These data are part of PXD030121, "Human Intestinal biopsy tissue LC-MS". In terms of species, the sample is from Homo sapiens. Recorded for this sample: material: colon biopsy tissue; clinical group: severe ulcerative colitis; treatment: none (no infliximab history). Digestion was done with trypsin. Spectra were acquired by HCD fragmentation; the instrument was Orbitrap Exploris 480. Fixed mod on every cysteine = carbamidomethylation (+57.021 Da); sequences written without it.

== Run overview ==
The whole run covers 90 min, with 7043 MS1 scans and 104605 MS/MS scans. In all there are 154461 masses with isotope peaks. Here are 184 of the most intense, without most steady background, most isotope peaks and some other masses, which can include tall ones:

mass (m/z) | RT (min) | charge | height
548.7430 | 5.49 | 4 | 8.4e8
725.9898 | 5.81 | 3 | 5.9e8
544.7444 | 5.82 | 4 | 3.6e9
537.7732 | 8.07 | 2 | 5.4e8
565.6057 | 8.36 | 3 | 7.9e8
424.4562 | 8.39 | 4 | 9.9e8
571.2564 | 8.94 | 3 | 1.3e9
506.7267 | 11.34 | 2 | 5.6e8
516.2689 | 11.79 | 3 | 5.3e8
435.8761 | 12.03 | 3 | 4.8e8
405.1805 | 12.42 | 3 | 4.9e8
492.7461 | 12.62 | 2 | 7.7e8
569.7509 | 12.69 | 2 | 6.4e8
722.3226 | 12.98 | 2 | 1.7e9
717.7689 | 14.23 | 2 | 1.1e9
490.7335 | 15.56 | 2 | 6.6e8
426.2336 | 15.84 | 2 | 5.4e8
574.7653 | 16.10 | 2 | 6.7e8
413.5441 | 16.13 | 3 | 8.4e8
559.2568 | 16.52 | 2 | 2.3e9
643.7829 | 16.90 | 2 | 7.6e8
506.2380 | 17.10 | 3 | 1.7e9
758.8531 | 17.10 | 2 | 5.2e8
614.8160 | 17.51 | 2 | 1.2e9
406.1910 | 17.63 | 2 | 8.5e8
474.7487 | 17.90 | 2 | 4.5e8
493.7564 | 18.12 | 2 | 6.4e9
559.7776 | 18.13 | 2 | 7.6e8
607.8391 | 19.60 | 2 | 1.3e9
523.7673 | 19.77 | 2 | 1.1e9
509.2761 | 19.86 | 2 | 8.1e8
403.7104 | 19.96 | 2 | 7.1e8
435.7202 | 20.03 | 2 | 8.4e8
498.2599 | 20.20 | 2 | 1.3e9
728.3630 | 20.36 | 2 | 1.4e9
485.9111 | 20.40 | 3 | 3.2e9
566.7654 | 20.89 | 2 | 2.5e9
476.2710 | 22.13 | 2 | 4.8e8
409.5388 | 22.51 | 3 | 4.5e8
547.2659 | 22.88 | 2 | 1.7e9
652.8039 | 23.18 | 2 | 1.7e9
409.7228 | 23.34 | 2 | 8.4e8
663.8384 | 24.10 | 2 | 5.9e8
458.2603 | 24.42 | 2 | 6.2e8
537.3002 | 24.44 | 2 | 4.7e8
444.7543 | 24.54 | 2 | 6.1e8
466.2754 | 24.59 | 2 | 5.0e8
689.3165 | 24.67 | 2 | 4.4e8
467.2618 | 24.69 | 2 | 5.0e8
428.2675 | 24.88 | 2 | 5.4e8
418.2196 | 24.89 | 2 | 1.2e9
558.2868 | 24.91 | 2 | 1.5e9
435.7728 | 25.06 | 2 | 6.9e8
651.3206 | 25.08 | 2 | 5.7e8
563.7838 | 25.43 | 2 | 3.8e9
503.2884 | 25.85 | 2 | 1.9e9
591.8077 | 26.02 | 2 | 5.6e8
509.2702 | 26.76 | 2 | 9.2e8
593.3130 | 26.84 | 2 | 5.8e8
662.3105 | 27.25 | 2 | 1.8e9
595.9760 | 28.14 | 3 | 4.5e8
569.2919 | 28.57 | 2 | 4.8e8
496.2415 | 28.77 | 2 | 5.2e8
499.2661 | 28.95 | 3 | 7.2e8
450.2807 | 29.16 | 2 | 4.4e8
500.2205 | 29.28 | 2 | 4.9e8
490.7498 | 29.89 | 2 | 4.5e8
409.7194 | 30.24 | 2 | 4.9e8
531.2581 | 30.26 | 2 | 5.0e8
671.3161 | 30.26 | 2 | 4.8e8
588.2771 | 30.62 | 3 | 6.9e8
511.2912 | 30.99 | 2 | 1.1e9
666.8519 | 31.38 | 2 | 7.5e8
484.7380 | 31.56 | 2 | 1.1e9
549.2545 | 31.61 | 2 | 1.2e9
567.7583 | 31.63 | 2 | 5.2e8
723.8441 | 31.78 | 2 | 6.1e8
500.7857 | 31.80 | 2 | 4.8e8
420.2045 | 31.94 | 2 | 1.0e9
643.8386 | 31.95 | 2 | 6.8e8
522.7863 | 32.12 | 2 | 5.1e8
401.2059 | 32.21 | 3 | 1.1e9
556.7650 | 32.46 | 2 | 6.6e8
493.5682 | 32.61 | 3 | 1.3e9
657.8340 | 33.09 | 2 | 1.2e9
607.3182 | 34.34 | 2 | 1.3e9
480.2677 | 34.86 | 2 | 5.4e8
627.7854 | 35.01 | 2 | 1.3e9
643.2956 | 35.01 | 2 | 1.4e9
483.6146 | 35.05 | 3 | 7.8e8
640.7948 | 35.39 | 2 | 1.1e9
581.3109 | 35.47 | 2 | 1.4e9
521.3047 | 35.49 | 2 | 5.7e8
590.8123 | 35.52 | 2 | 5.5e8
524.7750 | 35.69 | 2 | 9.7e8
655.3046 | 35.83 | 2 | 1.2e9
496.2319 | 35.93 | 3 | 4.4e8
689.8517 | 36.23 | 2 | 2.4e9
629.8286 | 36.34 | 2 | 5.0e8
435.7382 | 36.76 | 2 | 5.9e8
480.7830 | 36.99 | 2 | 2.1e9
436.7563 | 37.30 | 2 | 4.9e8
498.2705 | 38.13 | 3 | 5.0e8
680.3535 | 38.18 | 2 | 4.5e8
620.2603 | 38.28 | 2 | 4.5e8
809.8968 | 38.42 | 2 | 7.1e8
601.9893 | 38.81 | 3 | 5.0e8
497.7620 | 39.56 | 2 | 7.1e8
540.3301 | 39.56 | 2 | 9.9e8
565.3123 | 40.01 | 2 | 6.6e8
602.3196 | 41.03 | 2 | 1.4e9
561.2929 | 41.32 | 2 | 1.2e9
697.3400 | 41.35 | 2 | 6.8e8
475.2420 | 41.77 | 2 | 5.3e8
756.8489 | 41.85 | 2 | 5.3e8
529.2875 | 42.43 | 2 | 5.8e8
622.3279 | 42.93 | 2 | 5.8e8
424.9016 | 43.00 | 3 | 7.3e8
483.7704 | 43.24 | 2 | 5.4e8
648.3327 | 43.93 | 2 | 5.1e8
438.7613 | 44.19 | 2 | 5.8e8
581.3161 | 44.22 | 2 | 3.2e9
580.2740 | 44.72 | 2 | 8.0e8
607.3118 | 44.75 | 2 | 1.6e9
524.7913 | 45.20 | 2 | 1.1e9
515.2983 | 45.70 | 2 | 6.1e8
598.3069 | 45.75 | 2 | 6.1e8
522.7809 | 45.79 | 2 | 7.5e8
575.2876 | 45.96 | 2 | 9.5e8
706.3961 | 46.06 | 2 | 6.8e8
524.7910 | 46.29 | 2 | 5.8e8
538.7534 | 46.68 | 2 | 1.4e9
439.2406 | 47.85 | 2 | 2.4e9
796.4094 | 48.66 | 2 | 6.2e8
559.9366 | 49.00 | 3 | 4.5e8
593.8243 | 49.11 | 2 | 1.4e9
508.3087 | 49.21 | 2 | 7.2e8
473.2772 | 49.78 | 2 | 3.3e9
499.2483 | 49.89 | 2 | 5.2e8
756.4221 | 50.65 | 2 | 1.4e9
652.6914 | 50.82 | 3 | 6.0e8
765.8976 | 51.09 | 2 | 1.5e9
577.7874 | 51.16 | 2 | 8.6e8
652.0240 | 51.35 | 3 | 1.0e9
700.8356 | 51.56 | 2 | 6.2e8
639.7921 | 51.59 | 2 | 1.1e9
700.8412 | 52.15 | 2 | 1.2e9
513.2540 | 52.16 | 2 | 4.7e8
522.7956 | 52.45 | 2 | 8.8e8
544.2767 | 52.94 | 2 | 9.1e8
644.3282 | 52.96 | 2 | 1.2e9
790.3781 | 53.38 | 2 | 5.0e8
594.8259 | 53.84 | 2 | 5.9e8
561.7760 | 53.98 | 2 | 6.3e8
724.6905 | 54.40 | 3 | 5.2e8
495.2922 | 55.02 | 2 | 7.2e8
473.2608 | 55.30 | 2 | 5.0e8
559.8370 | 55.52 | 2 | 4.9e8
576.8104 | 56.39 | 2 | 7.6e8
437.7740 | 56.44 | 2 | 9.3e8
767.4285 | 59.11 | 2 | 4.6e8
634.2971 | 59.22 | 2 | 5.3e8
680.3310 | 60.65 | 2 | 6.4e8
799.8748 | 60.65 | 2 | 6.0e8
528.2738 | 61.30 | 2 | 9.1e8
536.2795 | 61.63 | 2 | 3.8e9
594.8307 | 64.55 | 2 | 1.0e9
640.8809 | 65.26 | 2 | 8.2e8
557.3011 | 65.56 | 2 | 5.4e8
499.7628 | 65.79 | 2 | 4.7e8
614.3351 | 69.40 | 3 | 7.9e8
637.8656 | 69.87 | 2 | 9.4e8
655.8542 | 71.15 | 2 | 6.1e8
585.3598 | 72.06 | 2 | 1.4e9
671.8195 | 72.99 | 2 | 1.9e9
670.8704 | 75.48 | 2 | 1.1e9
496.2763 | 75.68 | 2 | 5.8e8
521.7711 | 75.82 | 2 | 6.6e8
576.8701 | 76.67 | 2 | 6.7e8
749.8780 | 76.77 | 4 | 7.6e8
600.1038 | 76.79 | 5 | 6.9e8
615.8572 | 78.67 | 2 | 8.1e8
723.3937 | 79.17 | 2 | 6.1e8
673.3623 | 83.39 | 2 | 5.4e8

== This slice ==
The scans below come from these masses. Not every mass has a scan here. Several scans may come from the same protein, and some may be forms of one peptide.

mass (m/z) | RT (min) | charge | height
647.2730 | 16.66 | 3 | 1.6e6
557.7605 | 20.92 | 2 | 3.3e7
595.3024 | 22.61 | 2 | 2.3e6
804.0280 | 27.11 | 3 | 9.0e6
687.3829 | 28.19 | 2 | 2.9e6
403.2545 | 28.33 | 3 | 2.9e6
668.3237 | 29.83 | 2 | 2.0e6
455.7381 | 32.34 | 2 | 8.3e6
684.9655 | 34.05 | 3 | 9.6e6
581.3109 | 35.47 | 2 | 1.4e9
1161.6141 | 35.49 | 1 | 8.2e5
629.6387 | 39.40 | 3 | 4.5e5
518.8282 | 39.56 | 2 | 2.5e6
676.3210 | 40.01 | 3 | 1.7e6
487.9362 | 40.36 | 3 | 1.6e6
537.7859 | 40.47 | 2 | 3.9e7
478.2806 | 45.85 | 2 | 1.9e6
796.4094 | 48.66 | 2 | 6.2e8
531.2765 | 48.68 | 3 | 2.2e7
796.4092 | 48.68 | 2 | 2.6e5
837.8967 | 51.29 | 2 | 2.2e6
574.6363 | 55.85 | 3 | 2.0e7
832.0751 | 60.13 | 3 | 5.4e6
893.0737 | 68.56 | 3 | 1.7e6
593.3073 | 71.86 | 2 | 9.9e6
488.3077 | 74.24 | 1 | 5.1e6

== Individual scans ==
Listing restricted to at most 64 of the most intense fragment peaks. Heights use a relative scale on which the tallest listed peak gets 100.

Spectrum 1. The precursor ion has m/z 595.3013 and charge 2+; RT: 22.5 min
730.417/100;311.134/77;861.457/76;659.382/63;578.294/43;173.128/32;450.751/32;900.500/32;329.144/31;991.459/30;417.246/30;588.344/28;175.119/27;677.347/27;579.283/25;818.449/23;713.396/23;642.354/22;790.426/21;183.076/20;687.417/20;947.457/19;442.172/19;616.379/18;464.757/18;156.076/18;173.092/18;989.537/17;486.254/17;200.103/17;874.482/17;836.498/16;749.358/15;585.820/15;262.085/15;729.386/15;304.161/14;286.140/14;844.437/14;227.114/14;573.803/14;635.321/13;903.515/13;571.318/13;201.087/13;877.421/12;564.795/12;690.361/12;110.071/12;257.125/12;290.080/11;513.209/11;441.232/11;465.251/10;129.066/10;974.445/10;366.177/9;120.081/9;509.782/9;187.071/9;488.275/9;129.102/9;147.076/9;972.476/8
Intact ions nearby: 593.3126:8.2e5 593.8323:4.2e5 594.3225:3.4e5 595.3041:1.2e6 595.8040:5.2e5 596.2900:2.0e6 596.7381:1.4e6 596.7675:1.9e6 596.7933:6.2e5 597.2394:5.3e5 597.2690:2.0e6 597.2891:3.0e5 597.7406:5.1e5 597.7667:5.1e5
Candidate peptides:
1. EAQMAAK(carb)LER, 90%
Peaks accounted for:
173.09 → a2
175.12 → y1
183.08 → b2-H2O
200.10 → int. AQ
201.09 → b2
304.16 → y2
311.13 → b3-H2O
329.14 → b3
417.25 → y3
442.17 → b4-H2O
486.25 → y8-H2O^2+
513.21 → b5-H2O
571.32 → y4-NH3
588.34 → y4
642.35 → y5-NH3
659.38 → y5
713.40 → y6-NH3
730.42 → y6
844.44 → y7-NH3
861.46 → y7

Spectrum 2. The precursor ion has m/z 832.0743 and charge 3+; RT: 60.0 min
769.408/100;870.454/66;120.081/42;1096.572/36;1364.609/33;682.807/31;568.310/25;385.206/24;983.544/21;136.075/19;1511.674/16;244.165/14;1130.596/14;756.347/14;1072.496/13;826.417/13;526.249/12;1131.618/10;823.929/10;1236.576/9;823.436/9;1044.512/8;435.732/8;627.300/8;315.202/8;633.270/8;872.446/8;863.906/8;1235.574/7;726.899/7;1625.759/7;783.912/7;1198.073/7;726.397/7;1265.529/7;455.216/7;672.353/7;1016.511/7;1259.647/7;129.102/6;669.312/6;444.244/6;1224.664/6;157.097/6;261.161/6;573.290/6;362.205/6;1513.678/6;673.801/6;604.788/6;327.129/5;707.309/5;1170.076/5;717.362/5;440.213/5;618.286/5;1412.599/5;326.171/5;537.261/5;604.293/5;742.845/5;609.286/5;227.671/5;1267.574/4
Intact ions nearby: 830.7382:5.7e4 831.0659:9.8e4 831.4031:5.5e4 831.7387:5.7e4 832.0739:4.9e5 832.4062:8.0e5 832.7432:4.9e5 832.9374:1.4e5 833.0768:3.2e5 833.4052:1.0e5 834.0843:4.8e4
Candidate peptides:
1. VGSYGPRPEEYEFLTPVEEAPK, 99%
Peaks accounted for:
120.08 → immonium F
129.10 → a2
136.08 → immonium Y
157.10 → b2
244.17 → y2
261.16 → int. FL
315.20 → y3
326.17 → int. PVE
362.21 → int. FLT
385.21 → y7^2+
435.73 → y8^2+
444.24 → y4
526.25 → int. PVEEA
573.29 → y5
609.29 → b11-H2O^2+
618.29 → b11^2+
672.35 → y6
673.80 → b12-H2O^2+
682.81 → b12^2+
717.36 → b7
756.35 → b13^2+
769.41 → y7
870.45 → y8
983.54 → y9
1044.51 → y18^2+
1072.50 → b10
1130.60 → y10
1198.07 → y21^2+
1235.57 → b11
1236.58 → b11 M+1
1259.65 → y11
1364.61 → b12
1511.67 → b13

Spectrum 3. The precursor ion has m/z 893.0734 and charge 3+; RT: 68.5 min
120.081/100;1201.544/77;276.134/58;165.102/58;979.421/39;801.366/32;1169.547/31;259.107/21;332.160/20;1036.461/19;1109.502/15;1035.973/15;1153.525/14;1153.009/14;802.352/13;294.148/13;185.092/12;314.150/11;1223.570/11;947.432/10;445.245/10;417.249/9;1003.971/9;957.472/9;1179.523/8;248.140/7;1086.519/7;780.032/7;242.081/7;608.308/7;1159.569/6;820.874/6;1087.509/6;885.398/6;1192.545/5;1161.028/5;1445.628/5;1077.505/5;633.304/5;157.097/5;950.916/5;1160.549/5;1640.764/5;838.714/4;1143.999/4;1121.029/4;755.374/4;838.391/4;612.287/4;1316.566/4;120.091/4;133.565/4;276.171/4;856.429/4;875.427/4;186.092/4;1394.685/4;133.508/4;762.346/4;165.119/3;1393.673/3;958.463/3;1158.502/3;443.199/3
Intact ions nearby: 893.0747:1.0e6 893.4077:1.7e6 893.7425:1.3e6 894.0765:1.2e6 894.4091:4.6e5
Candidate peptides:
1. FQPSFLGMESCGIHETTFNSIM(ox)K, 99%
Peaks accounted for:
120.08 → immonium F
157.10 → int. PS-CO
185.09 → int. PS
248.14 → a2
259.11 → b2-NH3
276.13 → b2
294.15 → y2
314.15 → int. PSF-H2O
332.16 → int. PSF
443.20 → b4-NH3
445.25 → int. PSFL
608.31 → y5
612.29 → y10^2+
633.30 → int. PSFLGM
755.37 → y6
801.37 → y21^3+
820.87 → y14^2+
856.43 → y7
885.40 → y15^2+
947.43 → y17-CH4SO^2+
950.92 → y16^2+
957.47 → y8
979.42 → y17^2+
1003.97 → y18-CH4SO^2+
1035.97 → y18^2+
1077.51 → y19-CH4SO^2+
1086.52 → y9
1109.50 → y19^2+
1144.00 → y20-H2O^2+
1153.01 → y20^2+
1159.57 → y10-CH4SO
1169.55 → y21-CH4SO^2+
1192.55 → b21^2+
1201.54 → y21^2+
1223.57 → y10
1393.67 → y12
1394.69 → y12 M+1
1640.76 → y14

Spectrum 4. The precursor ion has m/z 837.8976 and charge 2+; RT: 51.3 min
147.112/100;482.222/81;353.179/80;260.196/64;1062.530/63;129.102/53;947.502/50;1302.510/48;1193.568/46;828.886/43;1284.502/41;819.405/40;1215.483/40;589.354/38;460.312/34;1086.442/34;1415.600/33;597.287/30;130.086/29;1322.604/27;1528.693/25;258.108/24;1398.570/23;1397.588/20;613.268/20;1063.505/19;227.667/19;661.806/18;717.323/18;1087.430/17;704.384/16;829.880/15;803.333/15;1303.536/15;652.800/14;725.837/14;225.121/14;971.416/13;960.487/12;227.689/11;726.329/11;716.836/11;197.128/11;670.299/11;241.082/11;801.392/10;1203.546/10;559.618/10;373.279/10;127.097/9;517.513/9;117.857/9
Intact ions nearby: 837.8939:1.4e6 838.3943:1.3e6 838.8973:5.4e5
Candidate peptides:
1. (pyro)-ELQEMDKDDESLIK, 75%
2. another sequence or form, 25%
Peaks accounted for:
129.10 → y1-H2O
130.09 → y1-NH3
147.11 → y1
197.13 → a2
225.12 → b2
258.11 → int. QE
260.20 → y2
353.18 → b3
373.28 → y3
460.31 → y4
482.22 → b4
589.35 → y5
597.29 → y10^2+
613.27 → b5
652.80 → y11-H2O^2+
661.81 → y11^2+
704.38 → y6
716.84 → y12-H2O^2+
717.32 → y12-NH3^2+
725.84 → y12^2+
801.39 → y7-H2O
819.41 → y7
828.89 → p-H2O^2+
947.50 → y8
971.42 → b8
1062.53 → y9
1086.44 → b9
1193.57 → y10
1215.48 → b10
1284.50 → b11-H2O
1302.51 → b11
1322.60 → y11
1397.59 → b12-H2O
1398.57 → b12-NH3
1415.60 → b12
1528.69 → b13

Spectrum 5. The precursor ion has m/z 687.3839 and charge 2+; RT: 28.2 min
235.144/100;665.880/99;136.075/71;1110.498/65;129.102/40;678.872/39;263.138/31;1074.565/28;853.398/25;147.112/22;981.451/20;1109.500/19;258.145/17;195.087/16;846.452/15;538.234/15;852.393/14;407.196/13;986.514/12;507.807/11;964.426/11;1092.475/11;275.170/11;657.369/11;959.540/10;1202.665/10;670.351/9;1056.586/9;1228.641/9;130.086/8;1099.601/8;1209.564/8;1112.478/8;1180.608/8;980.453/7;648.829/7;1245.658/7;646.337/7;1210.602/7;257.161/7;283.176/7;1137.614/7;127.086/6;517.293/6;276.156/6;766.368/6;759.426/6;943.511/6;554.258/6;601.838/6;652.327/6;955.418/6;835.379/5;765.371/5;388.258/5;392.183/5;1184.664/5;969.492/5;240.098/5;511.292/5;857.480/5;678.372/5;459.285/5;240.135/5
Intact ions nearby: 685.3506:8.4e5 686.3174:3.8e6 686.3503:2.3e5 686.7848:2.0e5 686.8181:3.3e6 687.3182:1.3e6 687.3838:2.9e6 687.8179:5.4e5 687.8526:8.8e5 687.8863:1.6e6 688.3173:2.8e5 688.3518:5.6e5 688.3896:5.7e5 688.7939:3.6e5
Candidate peptides:
1. K(carb)KDLSLEEIQK, 45%
2. KK(carb)DLSLEEIQK, 40%
3. another sequence or form, 15%
Fragments explained for the first candidate:
129.10 → y1-H2O
130.09 → y1-NH3
147.11 → y1
257.16 → y2-H2O
258.15 → y2-NH3
275.17 → y2
283.18 → b2-NH3
388.26 → y3
511.29 → b4-NH3
517.29 → y4
601.84 → y10^2+
646.34 → y5
678.37 → p-H2O^2+
678.87 → p-NH3^2+
759.43 → y6
846.45 → y7
857.48 → b7
959.54 → y8
969.49 → b8-NH3
986.51 → b8
1074.57 → y9
1099.60 → b9
1184.66 → y10-H2O
1202.67 → y10

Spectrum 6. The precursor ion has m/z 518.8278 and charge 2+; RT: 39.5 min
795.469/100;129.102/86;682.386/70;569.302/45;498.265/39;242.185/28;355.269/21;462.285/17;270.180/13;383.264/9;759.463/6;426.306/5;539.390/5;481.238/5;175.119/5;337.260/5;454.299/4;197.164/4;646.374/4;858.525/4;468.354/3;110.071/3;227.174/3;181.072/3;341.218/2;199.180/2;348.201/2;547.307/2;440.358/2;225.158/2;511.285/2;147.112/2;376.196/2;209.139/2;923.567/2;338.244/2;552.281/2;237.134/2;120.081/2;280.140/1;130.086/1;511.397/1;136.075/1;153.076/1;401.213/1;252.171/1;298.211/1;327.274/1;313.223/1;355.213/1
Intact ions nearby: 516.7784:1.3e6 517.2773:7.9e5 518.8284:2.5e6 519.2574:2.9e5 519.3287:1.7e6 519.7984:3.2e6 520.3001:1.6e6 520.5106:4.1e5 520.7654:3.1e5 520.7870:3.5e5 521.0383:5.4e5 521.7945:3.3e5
Candidate peptides:
1. IKIIAPPER, 99%
Peaks accounted for:
175.12 → y1
199.18 → int. II-CO
225.16 → b2-NH3
227.17 → int. II
242.19 → b2
298.21 → int. IIA
327.27 → a3
337.26 → b3-H2O
338.24 → b3-NH3
355.27 → b3
401.21 → y3
426.31 → int. KIIA
440.36 → a4
462.29 → y8^2+
468.35 → b4
481.24 → y4-NH3
498.27 → y4
511.40 → a5
539.39 → b5
552.28 → y5-NH3
569.30 → y5
682.39 → y6
795.47 → y7
923.57 → y8

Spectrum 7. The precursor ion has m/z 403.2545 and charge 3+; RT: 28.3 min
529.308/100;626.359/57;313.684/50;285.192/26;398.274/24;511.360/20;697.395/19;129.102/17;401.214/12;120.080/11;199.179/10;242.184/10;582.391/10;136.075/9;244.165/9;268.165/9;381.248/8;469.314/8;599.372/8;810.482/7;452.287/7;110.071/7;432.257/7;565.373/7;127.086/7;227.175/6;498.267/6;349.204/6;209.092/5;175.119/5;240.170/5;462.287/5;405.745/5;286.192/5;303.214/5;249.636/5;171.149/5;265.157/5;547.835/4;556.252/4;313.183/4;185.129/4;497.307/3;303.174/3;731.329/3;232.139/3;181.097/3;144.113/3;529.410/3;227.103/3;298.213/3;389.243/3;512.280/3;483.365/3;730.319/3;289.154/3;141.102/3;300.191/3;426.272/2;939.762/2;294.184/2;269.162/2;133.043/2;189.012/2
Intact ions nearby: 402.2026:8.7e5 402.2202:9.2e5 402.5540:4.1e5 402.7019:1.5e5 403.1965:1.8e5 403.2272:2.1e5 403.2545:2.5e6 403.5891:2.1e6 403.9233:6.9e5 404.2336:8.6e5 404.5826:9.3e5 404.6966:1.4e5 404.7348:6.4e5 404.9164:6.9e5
Candidate peptides:
1. IK(carb)IIAPPERK, 65%
2. (carb)-IKIIAPPERK, 25%
Fragments explained for the first candidate:
129.10 → y1-H2O
185.13 → int. IA
199.18 → int. II-CO
209.09 → int. PE-H2O
227.10 → int. PE
227.18 → int. II
265.16 → y4^2+
268.17 → b2-NH3
285.19 → b2
286.19 → y2-NH3
298.21 → int. IIA
303.21 → y2
313.68 → y5^2+
349.20 → y6^2+
381.25 → b3-NH3
398.27 → b3
405.75 → y7^2+
432.26 → y3
462.29 → y8^2+
469.31 → int. K(carb)IIA
483.37 → a4
511.36 → b4
512.28 → y4-NH3
529.31 → y4
547.84 → y9^2+
565.37 → b5-NH3
582.39 → b5
626.36 → y5
697.40 → y6
810.48 → y7

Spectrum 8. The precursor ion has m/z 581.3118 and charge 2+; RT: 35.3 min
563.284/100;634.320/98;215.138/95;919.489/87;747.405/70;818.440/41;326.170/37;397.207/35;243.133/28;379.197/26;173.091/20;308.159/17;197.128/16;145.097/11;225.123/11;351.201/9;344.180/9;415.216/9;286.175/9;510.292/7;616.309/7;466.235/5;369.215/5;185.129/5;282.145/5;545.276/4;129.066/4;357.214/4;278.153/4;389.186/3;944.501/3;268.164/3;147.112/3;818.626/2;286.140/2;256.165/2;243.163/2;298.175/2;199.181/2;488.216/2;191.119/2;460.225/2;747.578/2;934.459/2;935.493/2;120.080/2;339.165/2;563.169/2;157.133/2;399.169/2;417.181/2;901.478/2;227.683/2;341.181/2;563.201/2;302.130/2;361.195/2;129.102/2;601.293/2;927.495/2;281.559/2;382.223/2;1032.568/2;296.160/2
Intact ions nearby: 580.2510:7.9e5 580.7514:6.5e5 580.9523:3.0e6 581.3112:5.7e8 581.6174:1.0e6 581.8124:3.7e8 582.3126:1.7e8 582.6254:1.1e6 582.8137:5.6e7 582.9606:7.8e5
Candidate peptides:
1. EITALAPSTMK, 99%
Peaks accounted for:
129.10 → y1-H2O
145.10 → int. TA-CO
147.11 → y1
157.13 → int. AL-CO
173.09 → int. TA
185.13 → int. AL
215.14 → a2
225.12 → b2-H2O
243.13 → b2
256.17 → int. ALA
268.16 → int. ITA-H2O
278.15 → y2
282.15 → y5^2+
286.14 → int. PST
286.18 → int. ITA
326.17 → b3-H2O
344.18 → b3
357.21 → int. TALA
379.20 → y3
397.21 → b4-H2O
415.22 → b4
417.18 → int. PSTM
466.24 → y4
510.29 → b5-H2O
545.28 → y5-H2O
563.28 → y5
616.31 → y6-H2O
634.32 → y6
747.41 → y7
818.44 → y8
901.48 → y9-H2O
919.49 → y9
1032.57 → y10

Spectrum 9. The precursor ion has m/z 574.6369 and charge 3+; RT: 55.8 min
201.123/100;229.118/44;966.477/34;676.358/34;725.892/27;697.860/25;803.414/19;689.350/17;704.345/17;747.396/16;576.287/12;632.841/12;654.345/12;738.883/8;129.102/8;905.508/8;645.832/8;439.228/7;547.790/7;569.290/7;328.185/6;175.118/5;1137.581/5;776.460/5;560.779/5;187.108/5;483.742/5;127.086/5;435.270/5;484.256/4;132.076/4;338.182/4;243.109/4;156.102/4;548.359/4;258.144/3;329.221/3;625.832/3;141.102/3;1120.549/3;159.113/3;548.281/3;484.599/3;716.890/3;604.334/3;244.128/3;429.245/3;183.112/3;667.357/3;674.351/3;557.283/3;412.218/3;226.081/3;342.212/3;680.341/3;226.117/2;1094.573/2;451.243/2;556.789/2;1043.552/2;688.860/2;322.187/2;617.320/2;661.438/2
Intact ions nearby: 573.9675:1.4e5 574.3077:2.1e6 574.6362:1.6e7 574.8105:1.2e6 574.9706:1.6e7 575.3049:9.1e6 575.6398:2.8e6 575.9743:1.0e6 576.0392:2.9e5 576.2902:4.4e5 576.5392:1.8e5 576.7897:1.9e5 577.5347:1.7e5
Candidate peptides:
1. DIVSGLK(carb)YVQHTYR, 90%
Peaks accounted for:
159.11 → int. VS-CO
175.12 → y1
187.11 → int. VS
201.12 → a2
226.12 → int. VSG-H2O
229.12 → b2
244.13 → int. VSG
258.14 → int. SGL
328.19 → b3
338.18 → y2
342.21 → int. GLK(carb)
429.25 → int. SGLK(carb)
439.23 → y3
451.24 → b8-H2O^2+
483.74 → y7^2+
560.78 → y8-NH3^2+
569.29 → y8^2+
576.29 → y4
617.32 → y9-NH3^2+
625.83 → y9^2+
645.83 → y10-NH3^2+
654.35 → y10^2+
688.86 → y11-H2O^2+
689.35 → y11-NH3^2+
697.86 → y11^2+
704.35 → y5
738.88 → y12-NH3^2+
747.40 → y12^2+
803.41 → y6
966.48 → y7
1120.55 → y8-NH3
1137.58 → y8

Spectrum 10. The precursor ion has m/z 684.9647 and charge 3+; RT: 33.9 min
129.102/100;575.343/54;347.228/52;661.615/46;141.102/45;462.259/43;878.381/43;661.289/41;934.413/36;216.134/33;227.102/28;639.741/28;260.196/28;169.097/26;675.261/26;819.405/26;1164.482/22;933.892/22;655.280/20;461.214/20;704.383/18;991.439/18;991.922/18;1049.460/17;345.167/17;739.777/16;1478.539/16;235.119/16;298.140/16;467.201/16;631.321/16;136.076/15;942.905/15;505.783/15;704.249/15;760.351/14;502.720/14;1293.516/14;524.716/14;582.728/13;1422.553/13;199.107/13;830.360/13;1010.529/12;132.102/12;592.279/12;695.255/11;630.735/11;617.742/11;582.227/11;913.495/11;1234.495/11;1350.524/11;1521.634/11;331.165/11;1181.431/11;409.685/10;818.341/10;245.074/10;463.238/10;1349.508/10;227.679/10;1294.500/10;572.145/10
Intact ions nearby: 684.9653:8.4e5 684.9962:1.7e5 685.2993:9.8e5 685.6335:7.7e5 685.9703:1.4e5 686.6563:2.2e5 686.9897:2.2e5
Candidate peptides:
1. APEPHVEEDDDDELDSKL, 99%
Peaks accounted for:
132.10 → y1
141.10 → a2
169.10 → b2
199.11 → int. PE-CO
216.13 → int. SK
227.10 → int. PE
235.12 → int. PH
245.07 → int. ED
260.20 → y2
298.14 → b3
347.23 → y3
461.21 → int. PEPH
462.26 → y4
502.72 → b9^2+
575.34 → y5
617.74 → b11^2+
631.32 → b6
661.29 → y17^3+
675.26 → b12^2+
704.38 → y6
739.78 → b13^2+
760.35 → b7
819.41 → y7
878.38 → y15^2+
933.89 → y16-H2O^2+
942.91 → y16^2+
991.44 → y17^2+
1049.46 → y9
1164.48 → y10
1234.50 → b11
1293.52 → y11
1349.51 → b12
1422.55 → y12
1478.54 → b13
1521.63 → y13

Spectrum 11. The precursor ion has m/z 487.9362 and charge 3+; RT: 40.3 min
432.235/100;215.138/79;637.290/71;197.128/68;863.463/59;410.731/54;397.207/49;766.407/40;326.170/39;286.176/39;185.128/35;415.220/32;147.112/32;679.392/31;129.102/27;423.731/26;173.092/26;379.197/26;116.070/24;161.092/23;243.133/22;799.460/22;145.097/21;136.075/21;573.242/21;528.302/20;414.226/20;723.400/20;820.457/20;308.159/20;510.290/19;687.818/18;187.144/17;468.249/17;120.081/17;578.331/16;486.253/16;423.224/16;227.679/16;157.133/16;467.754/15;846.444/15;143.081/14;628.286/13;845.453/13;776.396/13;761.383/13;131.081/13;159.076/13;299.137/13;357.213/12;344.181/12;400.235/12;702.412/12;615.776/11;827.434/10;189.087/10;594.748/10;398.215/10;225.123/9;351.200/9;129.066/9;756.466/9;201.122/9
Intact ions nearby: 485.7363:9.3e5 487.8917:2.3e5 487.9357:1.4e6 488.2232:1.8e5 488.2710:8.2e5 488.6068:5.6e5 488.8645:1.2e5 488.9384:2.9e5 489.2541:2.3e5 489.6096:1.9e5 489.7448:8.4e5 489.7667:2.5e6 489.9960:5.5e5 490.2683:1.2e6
Compared with scan 8, this peptide measures about 300.18 Da heavier. Recurring here: scan 8's b2, b3, b4 and y1. Shifted by that mass, divided by the ion's charge: that scan's y2 to 578.33 (y4 here), y4 to 766.41 (y6 here), y5 to 863.46 (y7 here), y5^2+ to 432.24 (y7^2+ here).
Candidate peptides:
1. EITALAPSTM(ox)K(carb)IK, 85%
2. EITALAPSTM(ox)KIK(carb), 5%
Fragments explained for the first candidate:
129.10 → y1-H2O
145.10 → int. TA-CO
147.11 → y1
157.13 → int. AL-CO
161.09 → int. ST-CO
173.09 → int. TA
185.13 → int. AL
189.09 → int. ST
215.14 → a2
225.12 → b2-H2O
243.13 → b2
286.18 → int. ITA
326.17 → b3-H2O
344.18 → b3
357.21 → int. TALA
397.21 → b4-H2O
400.24 → y7-CH4SO^2+
415.22 → b4
432.24 → y7^2+
467.75 → y8^2+
510.29 → b5-H2O
528.30 → b5
578.33 → y4
702.41 → y6-CH4SO
766.41 → y6
799.46 → y7-CH4SO
845.45 → y7-H2O
846.44 → y7-NH3
863.46 → y7

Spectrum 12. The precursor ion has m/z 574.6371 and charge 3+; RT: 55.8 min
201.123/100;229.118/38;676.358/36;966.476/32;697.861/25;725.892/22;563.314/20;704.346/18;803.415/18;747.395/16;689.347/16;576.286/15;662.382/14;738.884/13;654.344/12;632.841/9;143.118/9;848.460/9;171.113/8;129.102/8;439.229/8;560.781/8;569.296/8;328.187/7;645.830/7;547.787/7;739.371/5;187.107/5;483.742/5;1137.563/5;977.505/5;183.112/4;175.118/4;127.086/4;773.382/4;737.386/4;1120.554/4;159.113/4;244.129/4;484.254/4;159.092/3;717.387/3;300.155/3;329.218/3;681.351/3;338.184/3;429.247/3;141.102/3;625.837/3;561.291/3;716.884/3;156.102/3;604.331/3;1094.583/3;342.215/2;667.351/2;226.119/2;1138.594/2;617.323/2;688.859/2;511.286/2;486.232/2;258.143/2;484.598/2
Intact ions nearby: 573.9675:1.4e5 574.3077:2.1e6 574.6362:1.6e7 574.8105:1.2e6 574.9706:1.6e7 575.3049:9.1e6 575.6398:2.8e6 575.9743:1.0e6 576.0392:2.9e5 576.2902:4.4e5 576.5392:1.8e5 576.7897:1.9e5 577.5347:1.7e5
Same precursor as scan 9 and at about the same time. Recurring here: scan 9's y6, y7, y7^2+, y8^2+, y9^2+, y10^2+, y11^2+ and y12^2+.
Candidate peptides:
1. DIVSGLK(carb)YVQHTYR, 90%
Peaks accounted for:
143.12 → int. GL-CO
159.11 → int. VS-CO
171.11 → int. GL
175.12 → y1
187.11 → int. VS
201.12 → a2
226.12 → int. VSG-H2O
229.12 → b2
244.13 → int. VSG
258.14 → int. SGL
328.19 → b3
338.18 → y2
342.22 → int. GLK(carb)
429.25 → int. SGLK(carb)
439.23 → y3
483.74 → y7^2+
560.78 → y8-NH3^2+
569.30 → y8^2+
576.29 → y4
617.32 → y9-NH3^2+
625.84 → y9^2+
645.83 → y10-NH3^2+
654.34 → y10^2+
688.86 → y11-H2O^2+
689.35 → y11-NH3^2+
697.86 → y11^2+
704.35 → y5
738.88 → y12-NH3^2+
747.40 → y12^2+
803.42 → y6
966.48 → y7
1120.55 → y8-NH3

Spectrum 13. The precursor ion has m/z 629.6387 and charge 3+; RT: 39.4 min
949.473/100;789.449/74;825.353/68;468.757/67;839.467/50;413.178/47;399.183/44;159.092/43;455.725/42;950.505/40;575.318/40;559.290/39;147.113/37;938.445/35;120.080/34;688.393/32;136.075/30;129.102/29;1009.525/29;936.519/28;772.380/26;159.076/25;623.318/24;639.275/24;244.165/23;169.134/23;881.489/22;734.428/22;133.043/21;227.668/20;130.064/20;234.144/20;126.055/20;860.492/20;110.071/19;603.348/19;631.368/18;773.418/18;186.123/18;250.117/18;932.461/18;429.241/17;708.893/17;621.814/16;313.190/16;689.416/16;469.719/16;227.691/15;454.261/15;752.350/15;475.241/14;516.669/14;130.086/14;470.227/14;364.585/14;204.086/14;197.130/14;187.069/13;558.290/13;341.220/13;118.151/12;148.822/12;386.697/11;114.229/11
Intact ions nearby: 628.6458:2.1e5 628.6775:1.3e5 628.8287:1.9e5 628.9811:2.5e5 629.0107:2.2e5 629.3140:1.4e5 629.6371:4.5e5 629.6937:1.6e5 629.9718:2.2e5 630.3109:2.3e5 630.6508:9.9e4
Candidate peptides:
1. KDHEEWICTINNISK, 99%
Peaks accounted for:
110.07 → immonium H
129.10 → y1-H2O
130.09 → y1-NH3
133.04 → immonium C(cam)
147.11 → y1
159.09 → immonium W
234.14 → y2
413.18 → b6^2+
469.72 → b7^2+
475.24 → y8^2+
558.29 → y5-NH3
575.32 → y5
639.28 → b5
688.39 → y6
789.45 → y7
825.35 → b6
932.46 → y8-NH3
938.45 → b7
949.47 → y8

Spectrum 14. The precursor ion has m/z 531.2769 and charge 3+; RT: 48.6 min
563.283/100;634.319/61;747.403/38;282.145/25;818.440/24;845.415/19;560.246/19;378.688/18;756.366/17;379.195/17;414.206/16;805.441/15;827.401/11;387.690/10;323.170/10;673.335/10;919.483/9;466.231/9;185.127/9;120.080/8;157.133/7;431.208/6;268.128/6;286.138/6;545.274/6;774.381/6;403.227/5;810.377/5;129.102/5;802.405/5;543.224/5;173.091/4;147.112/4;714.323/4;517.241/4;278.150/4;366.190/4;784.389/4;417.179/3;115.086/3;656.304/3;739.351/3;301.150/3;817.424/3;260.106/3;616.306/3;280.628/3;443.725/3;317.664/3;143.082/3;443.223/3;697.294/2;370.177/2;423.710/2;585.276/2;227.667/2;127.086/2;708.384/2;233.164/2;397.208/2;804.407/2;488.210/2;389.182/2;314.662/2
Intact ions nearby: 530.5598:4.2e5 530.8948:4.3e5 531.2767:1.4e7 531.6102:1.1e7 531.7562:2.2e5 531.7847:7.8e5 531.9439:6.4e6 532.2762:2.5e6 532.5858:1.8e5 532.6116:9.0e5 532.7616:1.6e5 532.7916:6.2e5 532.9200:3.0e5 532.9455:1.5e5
Relative to scan 8, the neutral mass is about 430.20 Da heavier. Recurring here: that scan's y3, y4, y5, y5^2+, y6, y7, y8 and y9. Shifted by that mass: scan 8's b2 to 673.34 (b5 here), b3 to 774.38 (b6 here), b4 to 845.42 (b7 here).
Candidate peptides:
1. MQK(carb)EITALAPSTMK, 85%
2. another sequence or form, 15%
Peaks accounted for:
129.10 → y1-H2O
147.11 → y1
157.13 → int. AL-CO
173.09 → int. TA
185.13 → int. AL
260.11 → b2
268.13 → int. PST-H2O
278.15 → y2
280.63 → b4^2+
282.15 → y5^2+
286.14 → int. PST
301.15 → int. K(carb)E
317.66 → y6^2+
378.69 → b6-H2O^2+
379.20 → y3
387.69 → b6^2+
414.21 → b7-H2O^2+
417.18 → int. PSTM
431.21 → b3
466.23 → y4
543.22 → b4-NH3
545.27 → y5-H2O
560.25 → b4
563.28 → y5
616.31 → y6-H2O
634.32 → y6
656.30 → b5-NH3
673.34 → b5
747.40 → y7
756.37 → b6-H2O
774.38 → b6
817.42 → a7
818.44 → y8
827.40 → b7-H2O
845.42 → b7
919.48 → y9

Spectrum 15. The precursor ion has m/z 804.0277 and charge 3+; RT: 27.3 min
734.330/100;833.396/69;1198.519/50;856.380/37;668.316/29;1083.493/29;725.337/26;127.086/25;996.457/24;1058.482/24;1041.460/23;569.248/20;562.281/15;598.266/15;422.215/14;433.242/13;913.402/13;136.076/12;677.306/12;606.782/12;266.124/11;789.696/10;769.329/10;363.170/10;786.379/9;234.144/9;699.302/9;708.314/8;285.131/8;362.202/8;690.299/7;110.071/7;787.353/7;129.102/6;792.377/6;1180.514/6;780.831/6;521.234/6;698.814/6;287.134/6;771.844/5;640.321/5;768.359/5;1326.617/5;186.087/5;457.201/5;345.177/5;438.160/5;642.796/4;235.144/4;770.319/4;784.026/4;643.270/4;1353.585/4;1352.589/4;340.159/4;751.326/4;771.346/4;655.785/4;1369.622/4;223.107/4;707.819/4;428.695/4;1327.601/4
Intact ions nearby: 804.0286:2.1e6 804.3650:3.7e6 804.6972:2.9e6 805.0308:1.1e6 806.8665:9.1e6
Candidate peptides:
1. HQGVM(ox)VGMGQK(carb)DSYVGDEAQSK, 90%
Peaks accounted for:
110.07 → immonium H
129.10 → y1-H2O
136.08 → immonium Y
186.09 → int. QG
234.14 → y2
266.12 → b2
285.13 → b5^2+
287.13 → int. K(carb)D
345.18 → y3-NH3
362.20 → y3
363.17 → b7^2+
422.22 → b4
428.70 → b8^2+
433.24 → y4
457.20 → b9^2+
521.23 → b10^2+
562.28 → y5
569.25 → b5
598.27 → b11-NH3^2+
606.78 → b11^2+
640.32 → a6
655.79 → b12-NH3^2+
668.32 → b6
677.31 → y6
698.81 → b13-H2O^2+
699.30 → b13-NH3^2+
707.82 → b13^2+
708.31 → b7-NH3
725.34 → b7
734.33 → y7
769.33 → y14-NH3^2+
780.83 → b14-NH3^2+
792.38 → b8-CH4SO
833.40 → y8
856.38 → b8
913.40 → b9
996.46 → y9
1041.46 → b10
1083.49 → y10
1180.51 → y11-H2O
1198.52 → y11
1327.60 → b12
1352.59 → y12-NH3
1353.59 → y12-NH3 M+1
1369.62 → y12

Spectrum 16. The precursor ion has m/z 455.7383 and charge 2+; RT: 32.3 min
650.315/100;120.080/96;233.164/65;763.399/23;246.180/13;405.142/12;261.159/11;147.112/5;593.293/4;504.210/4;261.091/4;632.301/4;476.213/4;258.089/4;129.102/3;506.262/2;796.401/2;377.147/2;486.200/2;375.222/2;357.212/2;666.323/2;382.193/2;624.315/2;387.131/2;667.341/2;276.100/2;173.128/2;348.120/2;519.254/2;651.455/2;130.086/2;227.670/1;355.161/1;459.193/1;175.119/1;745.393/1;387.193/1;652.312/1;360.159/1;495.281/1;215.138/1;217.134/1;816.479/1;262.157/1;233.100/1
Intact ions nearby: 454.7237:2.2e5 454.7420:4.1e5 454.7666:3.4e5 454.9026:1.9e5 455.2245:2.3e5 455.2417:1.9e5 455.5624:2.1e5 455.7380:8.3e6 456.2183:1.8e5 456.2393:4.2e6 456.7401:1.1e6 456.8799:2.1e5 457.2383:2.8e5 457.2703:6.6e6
Candidate peptides:
1. FLGSMEVK, 99%
Peaks accounted for:
120.08 → immonium F
129.10 → y1-H2O
130.09 → y1-NH3
147.11 → y1
233.16 → a2
246.18 → y2
258.09 → int. GSM-H2O
261.09 → int. ME
261.16 → b2
276.10 → int. GSM
348.12 → int. SME
357.21 → y3-H2O
360.16 → int. MEV
375.22 → y3
405.14 → int. GSME
506.26 → y4
593.29 → y5
632.30 → y6-H2O
650.32 → y6
745.39 → y7-H2O
763.40 → y7

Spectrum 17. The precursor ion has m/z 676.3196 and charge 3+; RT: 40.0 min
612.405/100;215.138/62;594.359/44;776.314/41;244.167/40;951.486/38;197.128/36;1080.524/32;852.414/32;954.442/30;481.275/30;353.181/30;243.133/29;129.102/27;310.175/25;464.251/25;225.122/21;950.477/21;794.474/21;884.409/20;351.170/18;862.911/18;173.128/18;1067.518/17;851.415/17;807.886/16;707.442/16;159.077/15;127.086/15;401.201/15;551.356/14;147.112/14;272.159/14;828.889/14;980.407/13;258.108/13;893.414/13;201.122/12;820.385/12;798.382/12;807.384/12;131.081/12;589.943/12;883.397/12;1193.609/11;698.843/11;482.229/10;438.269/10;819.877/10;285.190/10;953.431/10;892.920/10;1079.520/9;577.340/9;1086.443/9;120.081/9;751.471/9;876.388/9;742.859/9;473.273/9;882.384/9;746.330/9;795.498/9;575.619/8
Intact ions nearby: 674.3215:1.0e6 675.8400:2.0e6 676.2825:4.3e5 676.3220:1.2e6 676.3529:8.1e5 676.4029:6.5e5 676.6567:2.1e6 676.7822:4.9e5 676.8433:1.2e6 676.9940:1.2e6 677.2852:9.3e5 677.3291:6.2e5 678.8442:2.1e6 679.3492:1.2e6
Candidate peptides:
1. ELQEMDKDDESLIK(carb)YK, 90%
Peaks accounted for:
129.10 → y1-H2O
147.11 → y1
215.14 → a2
225.12 → b2-H2O
243.13 → b2
310.18 → y2
353.18 → b3-H2O
464.25 → y3-NH3
481.28 → y3
594.36 → y4
698.84 → y11^2+
707.44 → y5
794.47 → y6
819.88 → y13-H2O^2+
820.39 → y13-H2O^2+ M+1
828.89 → y13^2+
884.41 → y14-NH3^2+
892.92 → y14^2+
1086.44 → b9-H2O

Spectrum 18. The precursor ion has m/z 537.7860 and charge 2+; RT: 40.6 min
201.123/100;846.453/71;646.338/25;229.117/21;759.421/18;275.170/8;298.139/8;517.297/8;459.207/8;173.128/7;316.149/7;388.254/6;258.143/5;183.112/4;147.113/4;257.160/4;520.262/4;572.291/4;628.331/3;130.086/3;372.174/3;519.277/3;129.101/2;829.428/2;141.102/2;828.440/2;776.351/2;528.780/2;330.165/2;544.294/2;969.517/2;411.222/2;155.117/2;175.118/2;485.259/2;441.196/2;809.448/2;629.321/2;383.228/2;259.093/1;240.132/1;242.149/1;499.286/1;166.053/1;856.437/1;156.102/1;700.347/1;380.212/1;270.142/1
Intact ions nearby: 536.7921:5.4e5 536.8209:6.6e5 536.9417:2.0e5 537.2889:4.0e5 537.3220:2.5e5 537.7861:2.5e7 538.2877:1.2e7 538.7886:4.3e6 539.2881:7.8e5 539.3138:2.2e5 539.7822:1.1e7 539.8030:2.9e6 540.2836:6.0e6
Candidate peptides:
1. DLSLEEIQK, 99%
Peaks accounted for:
129.10 → y1-H2O
130.09 → y1-NH3
147.11 → y1
201.12 → a2
229.12 → b2
242.15 → int. IQ
257.16 → y2-H2O
258.14 → y2-NH3
259.09 → int. EE
275.17 → y2
298.14 → b3-H2O
316.15 → b3
330.17 → int. SLE
372.17 → int. LEE
380.21 → y6^2+
388.25 → y3
411.22 → b4-H2O
459.21 → int. SLEE
485.26 → int. LEEI
499.29 → y4-H2O
517.30 → y4
528.78 → p-H2O^2+
628.33 → y5-H2O
646.34 → y5
759.42 → y6
828.44 → y7-H2O
829.43 → y7-NH3
846.45 → y7

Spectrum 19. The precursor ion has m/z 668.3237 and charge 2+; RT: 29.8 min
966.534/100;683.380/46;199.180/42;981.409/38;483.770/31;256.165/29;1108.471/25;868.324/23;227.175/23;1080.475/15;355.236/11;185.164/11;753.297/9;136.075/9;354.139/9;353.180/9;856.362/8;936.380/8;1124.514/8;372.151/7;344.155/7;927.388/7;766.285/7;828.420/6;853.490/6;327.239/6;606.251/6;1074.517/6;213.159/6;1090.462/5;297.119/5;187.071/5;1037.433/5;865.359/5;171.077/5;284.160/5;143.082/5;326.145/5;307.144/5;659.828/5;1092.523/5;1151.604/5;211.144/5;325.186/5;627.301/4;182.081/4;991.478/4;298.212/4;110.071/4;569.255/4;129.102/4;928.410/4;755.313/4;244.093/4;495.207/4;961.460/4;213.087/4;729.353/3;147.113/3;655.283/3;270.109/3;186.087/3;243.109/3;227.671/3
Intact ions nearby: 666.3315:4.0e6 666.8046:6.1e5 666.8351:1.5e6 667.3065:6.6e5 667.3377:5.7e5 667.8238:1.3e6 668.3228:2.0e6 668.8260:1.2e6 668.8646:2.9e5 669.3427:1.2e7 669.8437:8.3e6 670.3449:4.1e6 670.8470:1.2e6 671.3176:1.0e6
Candidate peptides:
1. AALVIDNGSGMCK, 99%
Peaks accounted for:
129.10 → y1-H2O
143.08 → b2
147.11 → y1
256.17 → b3
307.14 → y2
327.24 → a4
355.24 → b4
495.21 → y4
753.30 → y7
868.32 → y8
981.41 → y9
1080.48 → y10

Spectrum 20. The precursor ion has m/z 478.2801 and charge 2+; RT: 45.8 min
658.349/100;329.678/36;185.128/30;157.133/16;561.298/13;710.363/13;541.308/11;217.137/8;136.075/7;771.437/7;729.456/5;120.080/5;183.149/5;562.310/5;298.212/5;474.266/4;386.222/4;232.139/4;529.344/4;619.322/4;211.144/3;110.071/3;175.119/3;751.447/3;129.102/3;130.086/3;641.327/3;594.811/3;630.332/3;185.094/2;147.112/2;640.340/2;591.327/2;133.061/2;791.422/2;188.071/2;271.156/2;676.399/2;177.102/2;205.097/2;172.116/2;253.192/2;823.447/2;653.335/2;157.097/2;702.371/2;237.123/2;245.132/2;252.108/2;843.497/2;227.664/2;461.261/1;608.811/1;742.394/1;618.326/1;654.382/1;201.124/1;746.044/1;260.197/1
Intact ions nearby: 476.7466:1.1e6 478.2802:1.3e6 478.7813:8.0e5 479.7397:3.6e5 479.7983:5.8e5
Candidate peptides:
1. ALIPSLEGR, 99%
Peaks accounted for:
157.10 → int. PS-CO
157.13 → a2
175.12 → y1
183.15 → int. IP-CO
185.09 → int. PS
185.13 → b2
201.12 → int. SL
211.14 → int. IP
232.14 → y2
298.21 → b3
329.68 → y6^2+
386.22 → y7^2+
474.27 → y4
561.30 → y5
640.34 → y6-H2O
641.33 → y6-NH3
658.35 → y6
771.44 → y7

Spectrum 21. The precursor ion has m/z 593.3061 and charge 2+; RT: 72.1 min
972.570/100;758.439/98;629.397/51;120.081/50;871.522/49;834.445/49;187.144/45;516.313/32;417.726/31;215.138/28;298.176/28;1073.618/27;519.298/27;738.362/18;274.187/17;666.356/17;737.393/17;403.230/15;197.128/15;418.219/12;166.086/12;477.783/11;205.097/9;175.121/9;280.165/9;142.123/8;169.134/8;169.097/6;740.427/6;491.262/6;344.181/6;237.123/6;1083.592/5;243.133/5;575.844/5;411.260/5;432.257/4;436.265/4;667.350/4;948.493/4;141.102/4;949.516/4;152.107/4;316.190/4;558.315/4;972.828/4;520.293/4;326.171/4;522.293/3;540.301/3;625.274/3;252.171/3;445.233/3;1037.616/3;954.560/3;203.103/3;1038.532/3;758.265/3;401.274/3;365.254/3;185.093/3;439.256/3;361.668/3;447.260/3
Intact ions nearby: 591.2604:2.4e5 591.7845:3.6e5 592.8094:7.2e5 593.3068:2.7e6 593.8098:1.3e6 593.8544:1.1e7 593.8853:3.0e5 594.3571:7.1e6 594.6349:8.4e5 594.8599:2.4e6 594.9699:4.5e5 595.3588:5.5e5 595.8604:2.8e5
Candidate peptides:
1. FGFPAFSGISR, 99%
Peaks accounted for:
120.08 → immonium F
175.12 → y1
205.10 → b2
417.73 → y8^2+
432.26 → y4
491.26 → y9^2+
666.36 → y6
737.39 → y7
834.45 → y8
1038.53 → y10
Further peaks fit a co-eluting peptide: LTTLELLEVR, 2+, precursor 593.85. Ions: b2 215.14, y2 274.19, y3 403.23, y4 516.31, b5 558.32, y5 629.40, y6 758.44, y7 871.52, y8 972.57, y9 1073.62

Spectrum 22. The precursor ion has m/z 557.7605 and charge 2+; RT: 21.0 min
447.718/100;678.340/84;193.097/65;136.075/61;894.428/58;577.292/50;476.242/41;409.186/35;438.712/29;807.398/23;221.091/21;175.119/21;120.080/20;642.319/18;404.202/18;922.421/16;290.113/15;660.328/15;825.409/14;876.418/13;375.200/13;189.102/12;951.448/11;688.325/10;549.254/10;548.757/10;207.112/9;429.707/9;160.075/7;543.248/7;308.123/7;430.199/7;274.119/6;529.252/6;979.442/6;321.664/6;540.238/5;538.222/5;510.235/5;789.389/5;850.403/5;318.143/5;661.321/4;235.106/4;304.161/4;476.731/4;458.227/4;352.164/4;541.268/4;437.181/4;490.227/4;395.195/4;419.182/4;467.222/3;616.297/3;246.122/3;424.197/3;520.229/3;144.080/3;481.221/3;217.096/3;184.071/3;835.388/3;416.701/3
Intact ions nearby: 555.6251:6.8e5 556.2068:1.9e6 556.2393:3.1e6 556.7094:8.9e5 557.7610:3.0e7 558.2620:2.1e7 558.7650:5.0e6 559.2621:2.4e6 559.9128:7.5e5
Candidate peptides:
1. GYSFT(-h2o)TTAER, 80%
2. another sequence or form, 20%
Peaks accounted for:
120.08 → immonium F
136.08 → immonium Y
175.12 → y1
193.10 → a2
207.11 → int. SF-CO
217.10 → int. SF-H2O
221.09 → b2
235.11 → int. SF
290.11 → b3-H2O
304.16 → y2
308.12 → b3
318.14 → int. SFT(-h2o)
321.66 → y6-H2O^2+
375.20 → y3
395.20 → y7-H2O^2+
404.20 → y7^2+
437.18 → b4-H2O
438.71 → y8-H2O^2+
447.72 → y8^2+
476.24 → y4
529.25 → y9^2+
548.76 → p-H2O^2+
549.25 → p-H2O^2+ M+1
577.29 → y5
642.32 → y6-H2O
660.33 → y6
789.39 → y7-H2O
807.40 → y7
876.42 → y8-H2O
894.43 → y8

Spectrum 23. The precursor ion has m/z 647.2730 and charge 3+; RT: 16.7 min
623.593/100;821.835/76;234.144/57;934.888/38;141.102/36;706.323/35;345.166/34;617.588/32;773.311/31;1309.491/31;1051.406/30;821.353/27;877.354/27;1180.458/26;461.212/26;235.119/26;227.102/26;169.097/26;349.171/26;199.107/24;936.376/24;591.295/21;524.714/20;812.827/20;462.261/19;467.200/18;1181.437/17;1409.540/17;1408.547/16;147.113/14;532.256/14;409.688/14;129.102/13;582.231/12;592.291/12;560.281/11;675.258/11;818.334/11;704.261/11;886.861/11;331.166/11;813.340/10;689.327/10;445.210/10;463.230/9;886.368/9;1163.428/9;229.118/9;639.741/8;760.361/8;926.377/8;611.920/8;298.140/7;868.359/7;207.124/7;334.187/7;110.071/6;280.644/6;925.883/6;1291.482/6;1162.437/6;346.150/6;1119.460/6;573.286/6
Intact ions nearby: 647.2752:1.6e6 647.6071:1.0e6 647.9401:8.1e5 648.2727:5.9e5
Relative to scan 10, this peptide measures about 113.08 Da lighter. Recurring here: that scan's b2, b3, b7 and b12^2+. Shifted by that mass: scan 10's y5 to 462.26 (y4 here), y6 to 591.30 (y5 here), y7 to 706.32 (y6 here), y9 to 936.38 (y8 here), y10 to 1051.41 (y9 here).
Candidate peptides:
1. APEPHVEEDDDDELDSK, 99%
Peaks accounted for:
110.07 → immonium H
129.10 → y1-H2O
141.10 → a2
147.11 → y1
169.10 → b2
199.11 → int. PE-CO
207.12 → int. PH-CO
227.10 → int. PE
229.12 → int. VE
234.14 → y2
235.12 → int. PH
298.14 → b3
334.19 → int. PHV
349.17 → y3
445.21 → b8^2+
461.21 → int. PEPH
462.26 → y4
463.23 → int. EPHV
532.26 → b5
560.28 → int. PEPHV
573.29 → y5-H2O
591.30 → y5
623.59 → y16^3+
675.26 → b12^2+
689.33 → int. PEPHVE
706.32 → y6
760.36 → b7
773.31 → y13^2+
812.83 → y14-H2O^2+
821.35 → y7
821.84 → y14^2+
877.35 → y15-H2O^2+
886.37 → y15^2+
925.88 → y16-H2O^2+
926.38 → y16-NH3^2+
934.89 → y16^2+
936.38 → y8
1051.41 → y9
1119.46 → b10
1162.44 → y10-H2O
1163.43 → y10-NH3
1180.46 → y10
1291.48 → y11-H2O
1309.49 → y11
1408.55 → y12
1409.54 → y12 M+1

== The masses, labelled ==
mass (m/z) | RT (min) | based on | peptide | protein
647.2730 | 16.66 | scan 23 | APEPHVEEDDDDELDSK | ARHGDIB
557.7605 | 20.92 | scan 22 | GYSFT(-h2o)TTAER (uncertain) | ACTG1 (or a close relative), if the peptide is right
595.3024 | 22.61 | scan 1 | EAQMAAK(carb)LER | STMN1
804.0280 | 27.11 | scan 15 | HQGVM(ox)VGMGQK(carb)DSYVGDEAQSK | ACTG1 (or a close relative)
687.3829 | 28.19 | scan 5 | K(carb)KDLSLEEIQK (site uncertain) | STMN1 (or a close relative)
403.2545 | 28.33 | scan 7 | IK(carb)IIAPPERK (site uncertain) | ACTG1 (or a close relative)
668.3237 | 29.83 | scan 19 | AALVIDNGSGMCK | ACTG1
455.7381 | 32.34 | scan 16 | FLGSMEVK | APPL1
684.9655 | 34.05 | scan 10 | APEPHVEEDDDDELDSKL | ARHGDIB
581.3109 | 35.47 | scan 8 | EITALAPSTMK | ACTG1 (or a close relative)
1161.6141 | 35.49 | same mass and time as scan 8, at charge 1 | EITALAPSTMK | ACTG1 (or a close relative)
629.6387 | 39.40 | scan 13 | KDHEEWICTINNISK | APPL1
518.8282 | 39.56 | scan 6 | IKIIAPPER | ACTG1 (or a close relative)
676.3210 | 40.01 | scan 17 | ELQEMDKDDESLIK(carb)YK | ARHGDIB
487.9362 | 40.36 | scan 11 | EITALAPSTM(ox)K(carb)IK (site uncertain) | ACTG1 (or a close relative)
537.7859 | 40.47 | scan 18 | DLSLEEIQK | STMN1 (or a close relative)
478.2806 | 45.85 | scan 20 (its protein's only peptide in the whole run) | ALIPSLEGR | POLR2D (rests on one peptide)
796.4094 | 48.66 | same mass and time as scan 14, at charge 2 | MQK(carb)EITALAPSTMK | ACTG1 (or a close relative)
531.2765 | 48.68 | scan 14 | MQK(carb)EITALAPSTMK | ACTG1 (or a close relative)
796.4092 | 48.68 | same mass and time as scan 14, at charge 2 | MQK(carb)EITALAPSTMK | ACTG1 (or a close relative)
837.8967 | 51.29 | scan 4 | (pyro)-ELQEMDKDDESLIK (uncertain) | ARHGDIB, if the peptide is right
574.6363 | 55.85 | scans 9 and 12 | DIVSGLK(carb)YVQHTYR | ARHGDIB
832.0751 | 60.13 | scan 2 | VGSYGPRPEEYEFLTPVEEAPK | ARHGDIB
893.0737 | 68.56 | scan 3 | FQPSFLGMESCGIHETTFNSIM(ox)K | ACTG1 (or a close relative)
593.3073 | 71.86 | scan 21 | FGFPAFSGISR | BLVRA
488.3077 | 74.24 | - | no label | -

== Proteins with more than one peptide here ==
- Scans 1, 5 and 18: 3 peptides of Stathmin (STMN1, P16949). These scans cover residues 42-52 and 113-122 of its 149 residues. 2 of the peptides could also come from a close relative.
- Scans 2, 9, 10, 12, 17 and 23: 5 peptides of Rho GDP-dissociation inhibitor 2 (ARHGDIB, P52566). These scans cover residues 5-22, 34-49, 118-131 and 143-164 of its 201 residues. Scan 4 may belong here too.
- Scans 3, 6, 7, 8, 11, 14, 15 and 19: 8 peptides of Actin, cytoplasmic 2 (ACTG1, P63261). These scans cover residues 6-18, 40-61, 262-284 and 313-336 of its 375 residues. 7 of the peptides could also come from a close relative. Scan 22 may belong here too.
- Scans 13 and 16: 2 peptides of DCC-interacting protein 13-alpha (APPL1, Q9UKG1). These scans cover residues 361-375 and 506-513 of its 709 residues.